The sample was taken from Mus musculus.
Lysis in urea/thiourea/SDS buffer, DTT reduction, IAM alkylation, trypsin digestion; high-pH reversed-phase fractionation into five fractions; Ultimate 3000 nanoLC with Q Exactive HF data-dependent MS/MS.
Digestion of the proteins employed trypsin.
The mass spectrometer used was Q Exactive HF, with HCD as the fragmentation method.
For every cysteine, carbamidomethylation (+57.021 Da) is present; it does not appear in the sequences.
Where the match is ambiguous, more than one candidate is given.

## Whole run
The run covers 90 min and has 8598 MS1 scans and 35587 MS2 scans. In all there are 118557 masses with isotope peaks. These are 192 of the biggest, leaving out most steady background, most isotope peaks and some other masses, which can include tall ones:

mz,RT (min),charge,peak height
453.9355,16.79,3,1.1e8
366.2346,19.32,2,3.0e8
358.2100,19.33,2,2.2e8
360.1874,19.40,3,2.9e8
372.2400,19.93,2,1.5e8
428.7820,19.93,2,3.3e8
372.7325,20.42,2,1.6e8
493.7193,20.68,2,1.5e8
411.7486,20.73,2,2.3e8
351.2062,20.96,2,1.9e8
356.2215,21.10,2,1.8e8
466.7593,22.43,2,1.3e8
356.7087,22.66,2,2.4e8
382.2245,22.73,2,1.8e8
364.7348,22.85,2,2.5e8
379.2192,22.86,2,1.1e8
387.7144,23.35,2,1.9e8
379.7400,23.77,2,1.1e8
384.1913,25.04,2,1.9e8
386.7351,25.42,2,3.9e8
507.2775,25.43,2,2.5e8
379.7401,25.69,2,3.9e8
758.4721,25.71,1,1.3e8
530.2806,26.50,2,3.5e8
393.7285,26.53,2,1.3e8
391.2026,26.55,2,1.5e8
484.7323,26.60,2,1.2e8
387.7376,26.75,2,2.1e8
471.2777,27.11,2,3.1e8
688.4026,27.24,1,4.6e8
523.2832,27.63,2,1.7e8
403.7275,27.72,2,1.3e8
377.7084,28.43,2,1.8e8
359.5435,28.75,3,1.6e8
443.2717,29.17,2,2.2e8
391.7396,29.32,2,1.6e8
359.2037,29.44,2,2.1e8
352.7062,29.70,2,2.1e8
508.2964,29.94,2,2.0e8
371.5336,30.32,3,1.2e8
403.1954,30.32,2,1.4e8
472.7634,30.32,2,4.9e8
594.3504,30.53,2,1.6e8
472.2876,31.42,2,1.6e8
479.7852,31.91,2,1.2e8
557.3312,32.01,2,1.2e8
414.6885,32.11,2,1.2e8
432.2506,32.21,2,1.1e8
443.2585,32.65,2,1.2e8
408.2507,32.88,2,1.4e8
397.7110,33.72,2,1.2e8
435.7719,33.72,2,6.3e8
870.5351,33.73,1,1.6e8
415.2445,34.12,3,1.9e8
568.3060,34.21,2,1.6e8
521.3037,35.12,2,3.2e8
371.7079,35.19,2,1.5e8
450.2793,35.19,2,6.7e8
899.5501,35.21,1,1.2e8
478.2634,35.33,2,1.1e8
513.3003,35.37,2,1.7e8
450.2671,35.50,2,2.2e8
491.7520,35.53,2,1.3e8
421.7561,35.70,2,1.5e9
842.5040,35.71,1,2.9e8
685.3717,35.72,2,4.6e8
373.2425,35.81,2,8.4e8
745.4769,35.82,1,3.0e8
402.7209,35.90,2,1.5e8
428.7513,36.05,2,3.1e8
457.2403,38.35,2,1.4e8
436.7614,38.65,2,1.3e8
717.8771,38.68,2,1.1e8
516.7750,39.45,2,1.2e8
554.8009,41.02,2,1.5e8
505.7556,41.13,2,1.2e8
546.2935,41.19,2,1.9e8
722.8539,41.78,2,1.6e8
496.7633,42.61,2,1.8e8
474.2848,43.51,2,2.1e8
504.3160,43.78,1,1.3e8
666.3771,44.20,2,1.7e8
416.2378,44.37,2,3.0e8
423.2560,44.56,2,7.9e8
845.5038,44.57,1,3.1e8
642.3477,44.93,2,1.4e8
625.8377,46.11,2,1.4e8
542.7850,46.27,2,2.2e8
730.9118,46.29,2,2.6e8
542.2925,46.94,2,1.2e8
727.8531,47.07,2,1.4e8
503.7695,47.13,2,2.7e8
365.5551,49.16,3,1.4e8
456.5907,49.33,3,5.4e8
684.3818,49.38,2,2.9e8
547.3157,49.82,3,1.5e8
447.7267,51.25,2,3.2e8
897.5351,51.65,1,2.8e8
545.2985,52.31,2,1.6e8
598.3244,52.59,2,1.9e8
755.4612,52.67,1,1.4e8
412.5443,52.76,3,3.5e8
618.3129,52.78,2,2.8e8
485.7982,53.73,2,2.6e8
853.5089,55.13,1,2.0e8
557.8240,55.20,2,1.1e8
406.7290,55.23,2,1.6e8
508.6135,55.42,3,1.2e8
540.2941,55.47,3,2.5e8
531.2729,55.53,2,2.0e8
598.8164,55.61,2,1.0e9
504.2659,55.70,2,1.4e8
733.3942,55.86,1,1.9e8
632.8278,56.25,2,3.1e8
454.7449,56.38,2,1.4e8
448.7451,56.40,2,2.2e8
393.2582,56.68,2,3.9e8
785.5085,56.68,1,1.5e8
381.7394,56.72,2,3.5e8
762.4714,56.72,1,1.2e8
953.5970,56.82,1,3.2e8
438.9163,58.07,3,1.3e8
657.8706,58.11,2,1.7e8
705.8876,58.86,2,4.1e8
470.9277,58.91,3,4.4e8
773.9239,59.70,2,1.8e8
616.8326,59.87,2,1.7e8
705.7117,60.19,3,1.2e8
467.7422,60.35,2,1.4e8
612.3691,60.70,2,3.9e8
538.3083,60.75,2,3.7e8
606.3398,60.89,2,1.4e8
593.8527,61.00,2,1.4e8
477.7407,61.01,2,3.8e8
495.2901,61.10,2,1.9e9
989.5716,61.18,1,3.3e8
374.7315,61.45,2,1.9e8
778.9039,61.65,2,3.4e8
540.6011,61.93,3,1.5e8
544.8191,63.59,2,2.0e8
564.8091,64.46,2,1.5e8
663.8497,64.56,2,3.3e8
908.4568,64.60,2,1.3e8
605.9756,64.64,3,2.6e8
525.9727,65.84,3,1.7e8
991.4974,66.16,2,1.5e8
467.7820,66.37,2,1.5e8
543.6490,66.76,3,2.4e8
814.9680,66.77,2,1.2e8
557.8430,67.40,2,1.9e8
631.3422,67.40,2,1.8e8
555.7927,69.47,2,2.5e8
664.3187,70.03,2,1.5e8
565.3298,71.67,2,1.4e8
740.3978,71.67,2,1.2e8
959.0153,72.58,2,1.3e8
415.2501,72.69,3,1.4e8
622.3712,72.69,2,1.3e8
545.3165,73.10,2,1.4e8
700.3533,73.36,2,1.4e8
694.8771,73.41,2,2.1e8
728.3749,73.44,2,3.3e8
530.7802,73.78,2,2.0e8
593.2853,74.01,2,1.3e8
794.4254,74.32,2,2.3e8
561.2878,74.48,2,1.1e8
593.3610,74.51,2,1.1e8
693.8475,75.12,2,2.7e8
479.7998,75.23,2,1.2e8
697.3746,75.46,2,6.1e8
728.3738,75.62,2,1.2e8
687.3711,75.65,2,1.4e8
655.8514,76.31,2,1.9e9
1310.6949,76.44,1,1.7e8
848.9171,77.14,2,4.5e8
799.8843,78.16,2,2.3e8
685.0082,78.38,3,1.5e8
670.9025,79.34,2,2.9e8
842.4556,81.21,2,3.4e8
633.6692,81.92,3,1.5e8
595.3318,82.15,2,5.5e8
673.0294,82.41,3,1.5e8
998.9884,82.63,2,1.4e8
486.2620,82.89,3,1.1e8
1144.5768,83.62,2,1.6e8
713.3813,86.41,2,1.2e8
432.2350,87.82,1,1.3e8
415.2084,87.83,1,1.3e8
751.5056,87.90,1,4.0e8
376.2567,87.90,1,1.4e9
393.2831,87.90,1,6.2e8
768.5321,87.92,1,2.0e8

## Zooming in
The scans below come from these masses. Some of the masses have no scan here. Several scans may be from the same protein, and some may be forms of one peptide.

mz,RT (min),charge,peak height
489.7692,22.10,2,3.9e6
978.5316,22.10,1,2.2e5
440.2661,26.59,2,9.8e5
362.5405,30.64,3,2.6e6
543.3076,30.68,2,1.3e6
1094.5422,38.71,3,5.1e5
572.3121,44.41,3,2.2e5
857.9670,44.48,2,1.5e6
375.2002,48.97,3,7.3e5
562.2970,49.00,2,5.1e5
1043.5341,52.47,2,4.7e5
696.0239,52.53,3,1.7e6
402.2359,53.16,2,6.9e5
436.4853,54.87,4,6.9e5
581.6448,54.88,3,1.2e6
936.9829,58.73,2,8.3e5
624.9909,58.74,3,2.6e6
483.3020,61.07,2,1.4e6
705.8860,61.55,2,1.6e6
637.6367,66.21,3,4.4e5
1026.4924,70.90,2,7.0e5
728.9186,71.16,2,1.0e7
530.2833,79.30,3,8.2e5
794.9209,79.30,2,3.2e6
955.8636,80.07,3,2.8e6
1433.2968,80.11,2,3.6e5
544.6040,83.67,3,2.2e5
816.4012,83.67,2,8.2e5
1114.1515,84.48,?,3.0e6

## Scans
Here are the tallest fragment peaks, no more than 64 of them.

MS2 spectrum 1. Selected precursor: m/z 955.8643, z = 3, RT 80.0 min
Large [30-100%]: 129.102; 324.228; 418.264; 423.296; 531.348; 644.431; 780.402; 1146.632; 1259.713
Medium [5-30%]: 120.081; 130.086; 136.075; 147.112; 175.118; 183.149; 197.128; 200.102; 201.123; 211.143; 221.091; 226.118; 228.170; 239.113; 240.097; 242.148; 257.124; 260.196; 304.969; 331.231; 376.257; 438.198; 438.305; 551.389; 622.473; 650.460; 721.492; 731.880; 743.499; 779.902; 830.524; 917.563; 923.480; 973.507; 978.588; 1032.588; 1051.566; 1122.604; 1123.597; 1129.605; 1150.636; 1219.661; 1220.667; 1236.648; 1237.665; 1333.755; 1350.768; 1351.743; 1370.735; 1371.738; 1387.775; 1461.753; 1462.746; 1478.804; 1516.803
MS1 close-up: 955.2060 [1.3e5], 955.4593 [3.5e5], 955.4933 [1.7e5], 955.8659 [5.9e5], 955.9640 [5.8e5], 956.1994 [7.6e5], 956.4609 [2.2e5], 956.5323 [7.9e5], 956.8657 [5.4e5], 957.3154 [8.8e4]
Best candidate: KVPILVAQEGDSLQQLNDSSVIISALK 99%
Annotated peaks: y1-H2O (129.102), y1-NH3 (130.086), y1 (147.112), internal VP (197.128), internal AQ (200.102), y4-NH3++ (201.123), b2-NH3 (211.143), b2 (228.170), internal LQ (242.148), internal QQ (257.124), y2 (260.196), internal PIL (324.228), y3 (331.231), y4 (418.264), internal VPIL (423.296), b4 (438.305), y5 (531.348), b5 (551.389), y6 (644.431), b6 (650.460), b7 (721.492), y7 (743.499), y8 (830.524), y9 (917.563), b9 (978.588), y10 (1032.588), y11-NH3 (1129.605), y11 (1146.632), b11 (1150.636), b12-H2O (1219.661), b12-H2O isotope (1220.667), b12 (1237.665), y12 (1259.713), b13 (1350.768), y13-NH3 (1370.735), y13-NH3 isotope (1371.738), y13 (1387.775), b14 (1478.804)

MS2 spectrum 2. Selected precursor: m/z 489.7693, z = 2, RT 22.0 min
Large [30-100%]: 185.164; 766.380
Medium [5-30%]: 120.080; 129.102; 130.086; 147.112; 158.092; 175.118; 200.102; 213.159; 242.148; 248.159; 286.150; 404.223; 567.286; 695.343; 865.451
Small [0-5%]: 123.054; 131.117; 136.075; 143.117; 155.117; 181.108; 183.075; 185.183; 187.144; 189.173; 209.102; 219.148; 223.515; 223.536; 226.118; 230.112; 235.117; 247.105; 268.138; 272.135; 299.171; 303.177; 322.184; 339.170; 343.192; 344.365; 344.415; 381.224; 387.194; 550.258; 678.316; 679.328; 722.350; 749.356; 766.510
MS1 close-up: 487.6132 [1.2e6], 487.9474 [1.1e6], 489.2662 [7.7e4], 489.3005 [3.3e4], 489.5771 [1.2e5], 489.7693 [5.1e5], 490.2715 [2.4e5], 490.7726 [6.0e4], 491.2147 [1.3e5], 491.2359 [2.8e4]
Best candidate: IVAQYTQR 99%
Annotated peaks: imm(Y) (136.075), y1-NH3 (158.092), y1 (175.118), a2 (185.164), internal AQ (200.102), b2 (213.159), internal TQ (230.112), y2-NH3 (286.150), internal VAQ (299.171), y2 (303.177), y5-H2O++ (339.170), y3-NH3 (387.194), y3 (404.223), y4-NH3 (550.258), y4 (567.286), y5-NH3 (678.316), y5 (695.343), y6-NH3 (749.356), y6 (766.380), y7 (865.451)

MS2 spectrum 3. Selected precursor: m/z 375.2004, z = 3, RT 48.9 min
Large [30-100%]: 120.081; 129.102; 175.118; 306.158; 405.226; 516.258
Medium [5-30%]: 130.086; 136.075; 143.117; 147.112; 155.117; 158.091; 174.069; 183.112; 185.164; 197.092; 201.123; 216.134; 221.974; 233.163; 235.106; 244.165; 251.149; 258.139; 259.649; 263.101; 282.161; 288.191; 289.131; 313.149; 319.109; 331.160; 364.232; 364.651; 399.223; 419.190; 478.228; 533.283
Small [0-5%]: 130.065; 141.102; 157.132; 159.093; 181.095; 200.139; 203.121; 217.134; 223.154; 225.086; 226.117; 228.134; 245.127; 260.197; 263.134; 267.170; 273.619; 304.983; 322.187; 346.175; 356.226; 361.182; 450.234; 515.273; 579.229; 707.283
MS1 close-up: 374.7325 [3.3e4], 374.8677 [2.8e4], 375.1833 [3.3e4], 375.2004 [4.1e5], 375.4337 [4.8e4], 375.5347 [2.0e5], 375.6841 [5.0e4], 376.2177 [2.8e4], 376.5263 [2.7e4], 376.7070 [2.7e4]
Best candidate: SKDFLQVMR 99%
Annotated peaks: imm(F) (120.081), y1-NH3 (158.091), y1-NH3 isotope (159.093), y1 (175.118), internal QV-CO (200.139), b2 (216.134), internal QV (228.134), internal DF-CO (235.106), internal DF (263.101), y2-NH3 (289.131), y2 (306.158), b3-H2O (313.149), b3 (331.160), y3 (405.226), a4 (450.234), b4 (478.228), y4-H2O (515.273), y4-NH3 (516.258), y4 (533.283)

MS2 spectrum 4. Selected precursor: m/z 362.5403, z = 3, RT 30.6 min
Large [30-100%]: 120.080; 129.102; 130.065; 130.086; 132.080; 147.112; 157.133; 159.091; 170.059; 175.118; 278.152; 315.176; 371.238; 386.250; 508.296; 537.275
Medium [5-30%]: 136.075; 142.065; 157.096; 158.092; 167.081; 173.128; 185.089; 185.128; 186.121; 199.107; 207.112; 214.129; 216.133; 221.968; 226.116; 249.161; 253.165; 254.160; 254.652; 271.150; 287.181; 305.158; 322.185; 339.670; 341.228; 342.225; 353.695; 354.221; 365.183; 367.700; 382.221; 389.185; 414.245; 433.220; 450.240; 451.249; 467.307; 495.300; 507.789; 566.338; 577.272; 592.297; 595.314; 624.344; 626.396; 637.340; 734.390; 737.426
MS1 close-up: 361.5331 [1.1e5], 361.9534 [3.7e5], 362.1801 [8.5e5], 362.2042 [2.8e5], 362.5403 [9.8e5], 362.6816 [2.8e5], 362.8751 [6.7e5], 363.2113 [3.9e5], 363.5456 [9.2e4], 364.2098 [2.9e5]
Best candidate: AIRPQIEMK 99%
Annotated peaks: y1-H2O (129.102), y1-NH3 (130.086), y1 (147.112), a2 (157.133), b2 (185.128), y2 (278.152), b3 (341.228), y3-H2O (389.185), y7++ (451.249), y8++ (507.789), b5 (566.338)

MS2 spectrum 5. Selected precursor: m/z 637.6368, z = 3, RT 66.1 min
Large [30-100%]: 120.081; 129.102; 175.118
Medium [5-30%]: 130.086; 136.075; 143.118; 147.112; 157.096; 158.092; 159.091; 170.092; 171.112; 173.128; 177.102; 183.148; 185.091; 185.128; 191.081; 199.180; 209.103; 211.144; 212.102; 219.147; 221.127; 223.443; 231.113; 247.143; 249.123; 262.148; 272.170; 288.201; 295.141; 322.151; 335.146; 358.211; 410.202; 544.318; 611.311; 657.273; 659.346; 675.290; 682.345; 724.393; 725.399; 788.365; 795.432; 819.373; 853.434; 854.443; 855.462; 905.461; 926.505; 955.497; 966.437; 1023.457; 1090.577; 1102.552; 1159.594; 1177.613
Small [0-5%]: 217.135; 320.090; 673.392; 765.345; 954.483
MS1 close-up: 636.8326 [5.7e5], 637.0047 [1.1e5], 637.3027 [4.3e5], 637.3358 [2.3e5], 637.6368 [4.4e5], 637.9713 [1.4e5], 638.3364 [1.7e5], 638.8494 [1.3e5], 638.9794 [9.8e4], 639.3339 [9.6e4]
Best candidate: AHAYMTLVGFCDQQLR at M+1 99%
Annotated peaks: imm(F) (120.081), imm(Y) (136.075), y1-NH3 (158.092), y1 (175.118), b2 (209.103), y2 (288.201), y4 (544.318), b6-H2O (657.273), y5 (659.346), b6 (675.290), b7 (788.365), y6 (819.373), y7 (966.437), y8 (1023.457)

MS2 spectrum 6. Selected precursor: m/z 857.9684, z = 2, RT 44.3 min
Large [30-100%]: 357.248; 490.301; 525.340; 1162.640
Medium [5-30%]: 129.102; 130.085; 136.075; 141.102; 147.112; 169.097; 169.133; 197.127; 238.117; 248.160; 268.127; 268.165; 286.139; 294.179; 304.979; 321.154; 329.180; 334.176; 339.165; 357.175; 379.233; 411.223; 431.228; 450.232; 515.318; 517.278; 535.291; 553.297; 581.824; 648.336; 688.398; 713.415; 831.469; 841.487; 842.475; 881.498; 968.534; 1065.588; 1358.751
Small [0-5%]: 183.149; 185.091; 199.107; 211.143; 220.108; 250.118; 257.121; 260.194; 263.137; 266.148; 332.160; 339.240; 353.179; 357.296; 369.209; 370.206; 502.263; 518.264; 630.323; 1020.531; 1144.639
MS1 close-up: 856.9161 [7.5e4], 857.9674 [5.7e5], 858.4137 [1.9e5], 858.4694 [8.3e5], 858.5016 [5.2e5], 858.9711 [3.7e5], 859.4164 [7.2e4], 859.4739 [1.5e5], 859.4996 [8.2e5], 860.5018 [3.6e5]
Best candidate: APSTPVPPSPAPTPGLTK 99%
Annotated peaks: y1-H2O (129.102), y1-NH3 (130.085), a2 (141.102), y1 (147.112), b2 (169.097), internal PV-CO (169.133), internal PS (185.091), internal PV (197.127), internal TP (199.107), b3-H2O (238.117), y2 (248.160), internal PAP (266.148), internal PST-H2O (268.127), internal PGL (268.165), internal PST (286.139), internal PVP (294.179), a4 (329.180), b4-H2O (339.165), internal PSPA (353.179), b4 (357.175), internal TPGL (369.209), internal PPSPA (450.232), y5 (515.318), b6-H2O (535.291), b6 (553.297), y12++ (581.824), y7 (713.415), y9 (881.498), y10 (968.534), y11 (1065.588), y12-H2O (1144.639), y12 (1162.640), y14 (1358.751)

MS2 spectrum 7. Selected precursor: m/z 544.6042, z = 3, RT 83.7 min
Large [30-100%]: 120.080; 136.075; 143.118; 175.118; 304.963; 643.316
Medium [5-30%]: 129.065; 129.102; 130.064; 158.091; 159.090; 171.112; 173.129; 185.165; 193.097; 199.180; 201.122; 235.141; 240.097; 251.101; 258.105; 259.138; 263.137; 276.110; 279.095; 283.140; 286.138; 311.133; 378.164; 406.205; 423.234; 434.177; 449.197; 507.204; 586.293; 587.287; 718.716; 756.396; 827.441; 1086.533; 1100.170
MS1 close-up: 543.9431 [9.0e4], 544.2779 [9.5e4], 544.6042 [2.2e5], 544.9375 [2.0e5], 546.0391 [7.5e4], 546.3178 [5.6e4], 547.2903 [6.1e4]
Best candidate: AVDYVEQALGYFTR 99%
Annotated peaks: imm(F) (120.080), imm(Y) (136.075), a2 (143.118), y1-NH3 (158.091), b2 (171.112), y1 (175.118), internal YV-CO (235.141), internal EQ-H2O (240.097), internal DY-CO (251.101), internal EQ (258.105), y2-NH3 (259.138), internal YV (263.137), internal DY (279.095), b3 (286.138), internal VDY (378.164), y3-NH3 (406.205), y3 (423.234), b4 (449.197), internal DYVE (507.204), y4 (586.293), y5 (643.316), y6 (756.396), y7 (827.441)

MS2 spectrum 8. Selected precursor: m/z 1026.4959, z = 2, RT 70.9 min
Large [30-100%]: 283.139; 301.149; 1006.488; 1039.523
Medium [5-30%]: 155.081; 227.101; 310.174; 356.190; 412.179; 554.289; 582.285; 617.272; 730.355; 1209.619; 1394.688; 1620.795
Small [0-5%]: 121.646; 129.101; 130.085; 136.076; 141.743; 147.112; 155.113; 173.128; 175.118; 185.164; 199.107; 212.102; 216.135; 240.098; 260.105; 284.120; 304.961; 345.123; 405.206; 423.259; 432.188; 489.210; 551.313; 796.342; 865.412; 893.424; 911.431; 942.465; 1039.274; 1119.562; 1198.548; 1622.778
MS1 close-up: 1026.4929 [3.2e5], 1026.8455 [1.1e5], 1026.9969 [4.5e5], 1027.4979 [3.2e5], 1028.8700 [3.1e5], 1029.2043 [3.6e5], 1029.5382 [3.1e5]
Best candidate: ATQMPEGQGLPPMYQLYK 99%
Annotated peaks: y1-H2O (129.101), y1-NH3 (130.085), imm(Y) (136.076), y1 (147.112), b2-H2O (155.081), internal PE-CO (199.107), internal PE (227.101), internal QM (260.105), b3-H2O (283.139), b3-NH3 (284.120), b3 (301.149), y2 (310.174), internal GQGL (356.190), internal PEGQ (412.179), y3 (423.259), b4 (432.188), internal PPMY (489.210), y4 (551.313), internal PEGQGL (582.285), internal PPMYQ (617.272), internal PPMYQL (730.355), y7 (942.465), y8 (1039.523), y10 (1209.619), y12 (1394.688), y14 (1620.795)

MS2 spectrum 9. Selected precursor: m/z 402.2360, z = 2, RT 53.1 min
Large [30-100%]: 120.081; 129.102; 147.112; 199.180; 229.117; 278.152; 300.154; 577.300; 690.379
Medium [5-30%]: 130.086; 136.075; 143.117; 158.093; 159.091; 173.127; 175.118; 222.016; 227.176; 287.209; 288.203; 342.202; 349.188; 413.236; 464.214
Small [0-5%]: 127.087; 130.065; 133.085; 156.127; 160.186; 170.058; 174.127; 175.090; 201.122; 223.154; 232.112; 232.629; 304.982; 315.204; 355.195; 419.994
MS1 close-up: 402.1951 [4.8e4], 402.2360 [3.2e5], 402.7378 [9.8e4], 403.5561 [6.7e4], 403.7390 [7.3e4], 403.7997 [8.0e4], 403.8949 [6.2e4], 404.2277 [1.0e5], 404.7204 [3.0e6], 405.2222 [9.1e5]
Best candidate: LLLDAMK 98%
Annotated peaks: y1-H2O (129.102), y1-NH3 (130.086), y1 (147.112), a2 (199.180), internal LD-CO (201.122), b2 (227.176), internal LD (229.117), y2 (278.152), internal LDA (300.154), internal LLD (342.202), y3 (349.188), internal LLDA (413.236), y4 (464.214), y5 (577.300), y6 (690.379)

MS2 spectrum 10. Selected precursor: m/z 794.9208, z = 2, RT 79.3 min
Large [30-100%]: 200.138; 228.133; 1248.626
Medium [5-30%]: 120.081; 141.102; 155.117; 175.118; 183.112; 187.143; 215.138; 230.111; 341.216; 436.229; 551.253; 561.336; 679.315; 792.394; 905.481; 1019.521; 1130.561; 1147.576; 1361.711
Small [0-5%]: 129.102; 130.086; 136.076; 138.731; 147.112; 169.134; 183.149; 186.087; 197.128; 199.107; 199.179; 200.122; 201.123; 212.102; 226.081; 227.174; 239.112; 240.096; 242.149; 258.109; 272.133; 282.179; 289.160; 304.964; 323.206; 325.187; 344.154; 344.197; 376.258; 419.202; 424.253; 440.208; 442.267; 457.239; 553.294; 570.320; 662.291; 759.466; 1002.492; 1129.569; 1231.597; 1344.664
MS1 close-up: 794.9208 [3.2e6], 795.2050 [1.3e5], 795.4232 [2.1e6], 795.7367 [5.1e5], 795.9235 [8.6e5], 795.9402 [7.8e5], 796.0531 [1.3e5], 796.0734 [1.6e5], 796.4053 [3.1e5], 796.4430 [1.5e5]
Best candidate: NIITQNLLQDFNR 99%
Annotated peaks: imm(F) (120.081), y1 (175.118), internal IT-CO (187.143), internal IT-H2O (197.128), internal II-CO (199.179), a2 (200.138), internal TQ-H2O (212.102), internal IT (215.138), internal II (227.174), b2 (228.133), internal TQ (230.111), internal LQ (242.149), y2-NH3 (272.133), y2 (289.160), b3-H2O (323.206), b3 (341.216), internal TQN (344.154), y3-NH3 (419.202), b4-H2O (424.253), y3 (436.229), b4 (442.267), internal ITQN (457.239), y4 (551.253), b5-NH3 (553.294), b5 (570.320), y5-NH3 (662.291), y5 (679.315), y6 (792.394), y7 (905.481), y8-NH3 (1002.492), y8 (1019.521), y9-H2O (1129.569), y9-NH3 (1130.561), y9 (1147.576), y10-NH3 (1231.597), y10 (1248.626), y11 (1361.711)

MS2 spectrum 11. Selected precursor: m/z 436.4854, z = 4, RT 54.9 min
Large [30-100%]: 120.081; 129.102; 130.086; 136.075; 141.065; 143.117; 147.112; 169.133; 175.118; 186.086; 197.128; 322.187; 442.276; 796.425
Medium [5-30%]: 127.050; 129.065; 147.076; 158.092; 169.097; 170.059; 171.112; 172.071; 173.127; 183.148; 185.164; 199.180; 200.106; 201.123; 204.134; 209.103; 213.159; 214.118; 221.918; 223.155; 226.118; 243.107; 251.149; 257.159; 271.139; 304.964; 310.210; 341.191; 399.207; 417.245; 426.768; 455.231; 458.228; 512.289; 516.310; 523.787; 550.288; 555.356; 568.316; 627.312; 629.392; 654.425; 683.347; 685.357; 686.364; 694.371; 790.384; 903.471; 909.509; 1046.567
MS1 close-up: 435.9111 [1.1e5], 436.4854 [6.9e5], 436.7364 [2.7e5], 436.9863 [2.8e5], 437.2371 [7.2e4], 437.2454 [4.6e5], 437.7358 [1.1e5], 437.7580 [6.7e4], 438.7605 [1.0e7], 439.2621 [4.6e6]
Best candidate: GGAVAGNVAHILDLNHGK 99%
Annotated peaks: y1-H2O (129.102), y1-NH3 (130.086), y1 (147.112), a3 (158.092), b3 (186.086), y2 (204.134), internal AGN (243.107), internal GNV (271.139), internal AHI (322.187), y3 (341.191), y4 (455.231), y9++ (523.787), y5 (568.316), y6 (683.347), y13++ (694.371), y7 (796.425), y8 (909.509), y9 (1046.567)

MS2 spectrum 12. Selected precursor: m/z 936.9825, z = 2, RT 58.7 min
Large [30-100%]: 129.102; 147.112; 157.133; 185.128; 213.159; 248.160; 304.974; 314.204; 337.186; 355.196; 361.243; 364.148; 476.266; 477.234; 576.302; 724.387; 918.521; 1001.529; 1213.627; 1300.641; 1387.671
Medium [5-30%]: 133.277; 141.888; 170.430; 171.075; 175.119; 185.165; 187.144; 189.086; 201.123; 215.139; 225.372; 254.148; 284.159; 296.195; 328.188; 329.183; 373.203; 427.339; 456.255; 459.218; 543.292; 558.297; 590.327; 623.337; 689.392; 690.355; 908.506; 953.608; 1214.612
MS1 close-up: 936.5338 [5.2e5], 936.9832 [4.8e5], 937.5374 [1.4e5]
Best candidate: ALSTLSSPDPLTFSHATK 99%
Annotated peaks: y1-H2O (129.102), y1 (147.112), a2 (157.133), b2 (185.128), y2 (248.160), b3-H2O (254.148), b4-H2O (355.196), b4 (373.203), y4 (456.255), y5 (543.292), y6 (690.355), y9 (1001.529), y11 (1213.627), y12 (1300.641), y13 (1387.671)

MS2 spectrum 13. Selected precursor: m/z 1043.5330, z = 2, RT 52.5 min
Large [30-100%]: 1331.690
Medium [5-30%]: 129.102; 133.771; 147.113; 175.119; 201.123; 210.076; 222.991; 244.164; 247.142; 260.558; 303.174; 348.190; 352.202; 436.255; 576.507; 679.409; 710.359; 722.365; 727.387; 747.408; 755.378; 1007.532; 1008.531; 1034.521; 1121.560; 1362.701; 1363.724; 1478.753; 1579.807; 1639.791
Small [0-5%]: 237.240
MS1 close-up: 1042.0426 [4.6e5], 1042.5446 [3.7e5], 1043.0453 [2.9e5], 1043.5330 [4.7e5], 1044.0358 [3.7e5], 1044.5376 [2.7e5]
Best candidate: TVFVGNHPISGTEPYIAQR 99%
Annotated peaks: y1 (175.119), b2 (201.123), internal VF (247.142), y2 (303.174), b3 (348.190), b14-NH3++ (710.359), a7 (727.387), y6 (747.408), b7 (755.378), y9 (1034.521), y10 (1121.560), y12 (1331.690), y15 (1639.791)

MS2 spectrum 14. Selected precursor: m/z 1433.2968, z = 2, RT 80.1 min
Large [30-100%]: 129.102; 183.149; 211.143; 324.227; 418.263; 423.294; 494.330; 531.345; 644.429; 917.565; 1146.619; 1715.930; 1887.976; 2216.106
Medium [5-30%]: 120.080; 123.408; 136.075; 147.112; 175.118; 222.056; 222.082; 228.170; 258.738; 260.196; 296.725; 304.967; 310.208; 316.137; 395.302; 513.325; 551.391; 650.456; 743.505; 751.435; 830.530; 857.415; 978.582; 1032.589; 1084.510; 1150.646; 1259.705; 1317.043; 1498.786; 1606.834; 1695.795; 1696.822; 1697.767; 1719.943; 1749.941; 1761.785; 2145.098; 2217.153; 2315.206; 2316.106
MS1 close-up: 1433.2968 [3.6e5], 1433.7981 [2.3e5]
The same neutral mass as scan 1, in a different charge state and at about the same time. The peaks in common include that scan's y5, y6, y7, y8, y9, y10, y11 and y12.
Best candidate: KVPILVAQEGDSLQQLNDSSVIISALK 99%
Annotated peaks: y1-H2O (129.102), y1 (147.112), b2-NH3 (211.143), b2 (228.170), y2 (260.196), internal VPI (310.208), internal PIL (324.227), y4 (418.263), internal VPIL (423.294), internal PILVA (494.330), y5 (531.345), b5 (551.391), y6 (644.429), b6 (650.456), y7 (743.505), y8 (830.530), y9 (917.565), b9 (978.582), y10 (1032.589), y11 (1146.619), b11 (1150.646), y12 (1259.705), y14-NH3 (1498.786), y16 (1715.930), b16 (1719.943), y18 (1887.976), y20 (2145.098), y21 (2216.106), y22 (2315.206)

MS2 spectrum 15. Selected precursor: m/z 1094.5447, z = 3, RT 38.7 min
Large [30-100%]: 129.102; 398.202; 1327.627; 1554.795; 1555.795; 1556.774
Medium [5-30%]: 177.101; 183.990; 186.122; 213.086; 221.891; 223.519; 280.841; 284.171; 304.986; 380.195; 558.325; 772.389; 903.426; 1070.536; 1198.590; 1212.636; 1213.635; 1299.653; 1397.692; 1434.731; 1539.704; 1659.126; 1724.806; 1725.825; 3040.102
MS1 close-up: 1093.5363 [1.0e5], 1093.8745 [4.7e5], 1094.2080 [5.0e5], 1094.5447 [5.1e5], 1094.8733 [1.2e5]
Best candidate: GFQPSRPTAQQEPDGKPASSPVIMASQTTHK at M+3 90%
Annotated peaks: y1-H2O (129.102), a2 (177.101), internal GK (186.122), internal PD (213.086), y2 (284.171), internal PTAQ (398.202), y7 (772.389), y8 (903.426), b10 (1070.536), b11 (1198.590), y11 (1212.636), y11 isotope (1213.635), y12 (1299.653), b12 (1327.627), b14 (1539.704), y15 (1554.795), y15 isotope (1555.795), b16 (1724.806)

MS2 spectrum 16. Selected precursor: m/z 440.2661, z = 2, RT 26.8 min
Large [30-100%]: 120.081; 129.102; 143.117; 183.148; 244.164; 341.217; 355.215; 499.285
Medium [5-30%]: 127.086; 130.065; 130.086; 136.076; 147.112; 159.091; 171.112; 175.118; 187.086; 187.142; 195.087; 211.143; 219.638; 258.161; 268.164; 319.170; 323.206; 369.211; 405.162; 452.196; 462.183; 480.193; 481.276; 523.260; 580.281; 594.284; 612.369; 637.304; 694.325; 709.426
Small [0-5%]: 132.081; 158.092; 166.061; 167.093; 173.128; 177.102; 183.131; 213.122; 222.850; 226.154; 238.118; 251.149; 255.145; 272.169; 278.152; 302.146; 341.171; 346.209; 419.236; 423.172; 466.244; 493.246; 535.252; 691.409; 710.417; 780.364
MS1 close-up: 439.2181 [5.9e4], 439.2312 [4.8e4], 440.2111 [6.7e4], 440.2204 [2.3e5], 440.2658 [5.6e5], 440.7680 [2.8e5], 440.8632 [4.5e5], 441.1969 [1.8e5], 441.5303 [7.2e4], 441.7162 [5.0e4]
Best candidate: AVPIGTPPK 99%
Annotated peaks: y1-H2O (129.102), y1-NH3 (130.086), a2 (143.117), y1 (147.112), b2 (171.112), y4-NH3++ (213.122), y2-H2O (226.154), y2 (244.164), b3 (268.164), y3-H2O (323.206), y3 (341.217), y7-H2O++ (346.209), y7++ (355.215), internal PIGT (369.211), y5-H2O (481.276), y5 (499.285), y6 (612.369), y7-H2O (691.409), y7 (709.426)

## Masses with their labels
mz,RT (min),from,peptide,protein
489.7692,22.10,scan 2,IVAQYTQR,Skic3
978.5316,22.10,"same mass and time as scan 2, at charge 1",IVAQYTQR,Skic3
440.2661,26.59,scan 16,AVPIGTPPK,Patl1
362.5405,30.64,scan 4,AIRPQIEMK,Prkdc
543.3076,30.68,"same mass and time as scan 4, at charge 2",AIRPQIEMK,Prkdc
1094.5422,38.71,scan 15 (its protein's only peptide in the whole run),GFQPSRPTAQQEPDGKPASSPVIMASQTTHK at M+3,Copb2 (rests on one peptide)
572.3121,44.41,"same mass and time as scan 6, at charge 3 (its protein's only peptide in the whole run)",APSTPVPPSPAPTPGLTK,Mcrs1 (rests on one peptide)
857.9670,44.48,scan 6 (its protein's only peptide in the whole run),APSTPVPPSPAPTPGLTK,Mcrs1 (rests on one peptide)
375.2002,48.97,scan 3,SKDFLQVMR,Prkdc
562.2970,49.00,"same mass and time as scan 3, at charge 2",SKDFLQVMR,Prkdc
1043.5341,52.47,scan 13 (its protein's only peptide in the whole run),TVFVGNHPISGTEPYIAQR,Atp11c (rests on one peptide)
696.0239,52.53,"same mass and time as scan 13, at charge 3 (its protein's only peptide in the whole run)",TVFVGNHPISGTEPYIAQR,Atp11c (rests on one peptide)
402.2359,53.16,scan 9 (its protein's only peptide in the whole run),LLLDAMK,Atp23 (rests on one peptide)
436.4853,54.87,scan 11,GGAVAGNVAHILDLNHGK,Skic3
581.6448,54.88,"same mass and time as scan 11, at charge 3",GGAVAGNVAHILDLNHGK,Skic3
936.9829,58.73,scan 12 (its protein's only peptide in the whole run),ALSTLSSPDPLTFSHATK,Phip (rests on one peptide)
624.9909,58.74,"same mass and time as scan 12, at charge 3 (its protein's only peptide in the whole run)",ALSTLSSPDPLTFSHATK,Phip (rests on one peptide)
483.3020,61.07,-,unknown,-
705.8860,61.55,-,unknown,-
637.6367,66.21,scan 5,AHAYMTLVGFCDQQLR at M+1,Prkdc
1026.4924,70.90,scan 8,ATQMPEGQGLPPMYQLYK,Prkdc
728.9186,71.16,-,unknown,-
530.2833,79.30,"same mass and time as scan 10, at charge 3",NIITQNLLQDFNR,Prkdc
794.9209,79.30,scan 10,NIITQNLLQDFNR,Prkdc
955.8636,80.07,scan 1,KVPILVAQEGDSLQQLNDSSVIISALK,Ptges2
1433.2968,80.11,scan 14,KVPILVAQEGDSLQQLNDSSVIISALK,Ptges2
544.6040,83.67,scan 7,AVDYVEQALGYFTR,Skic3
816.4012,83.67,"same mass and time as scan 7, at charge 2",AVDYVEQALGYFTR,Skic3
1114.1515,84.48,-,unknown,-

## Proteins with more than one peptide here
- Scans 2, 7 and 11: 3 peptides of Superkiller complex protein 3 (Skic3, F8VPK0). These scans cover residues 692-705, 1201-1208 and 1212-1229 of its 1563 residues.
- Scans 3, 4, 5, 8 and 10: 5 peptides of DNA-dependent protein kinase catalytic subunit (Prkdc, P97313). These scans cover residues 255-263, 943-960, 2413-2421, 2831-2843 and 3410-3425 of its 4128 residues.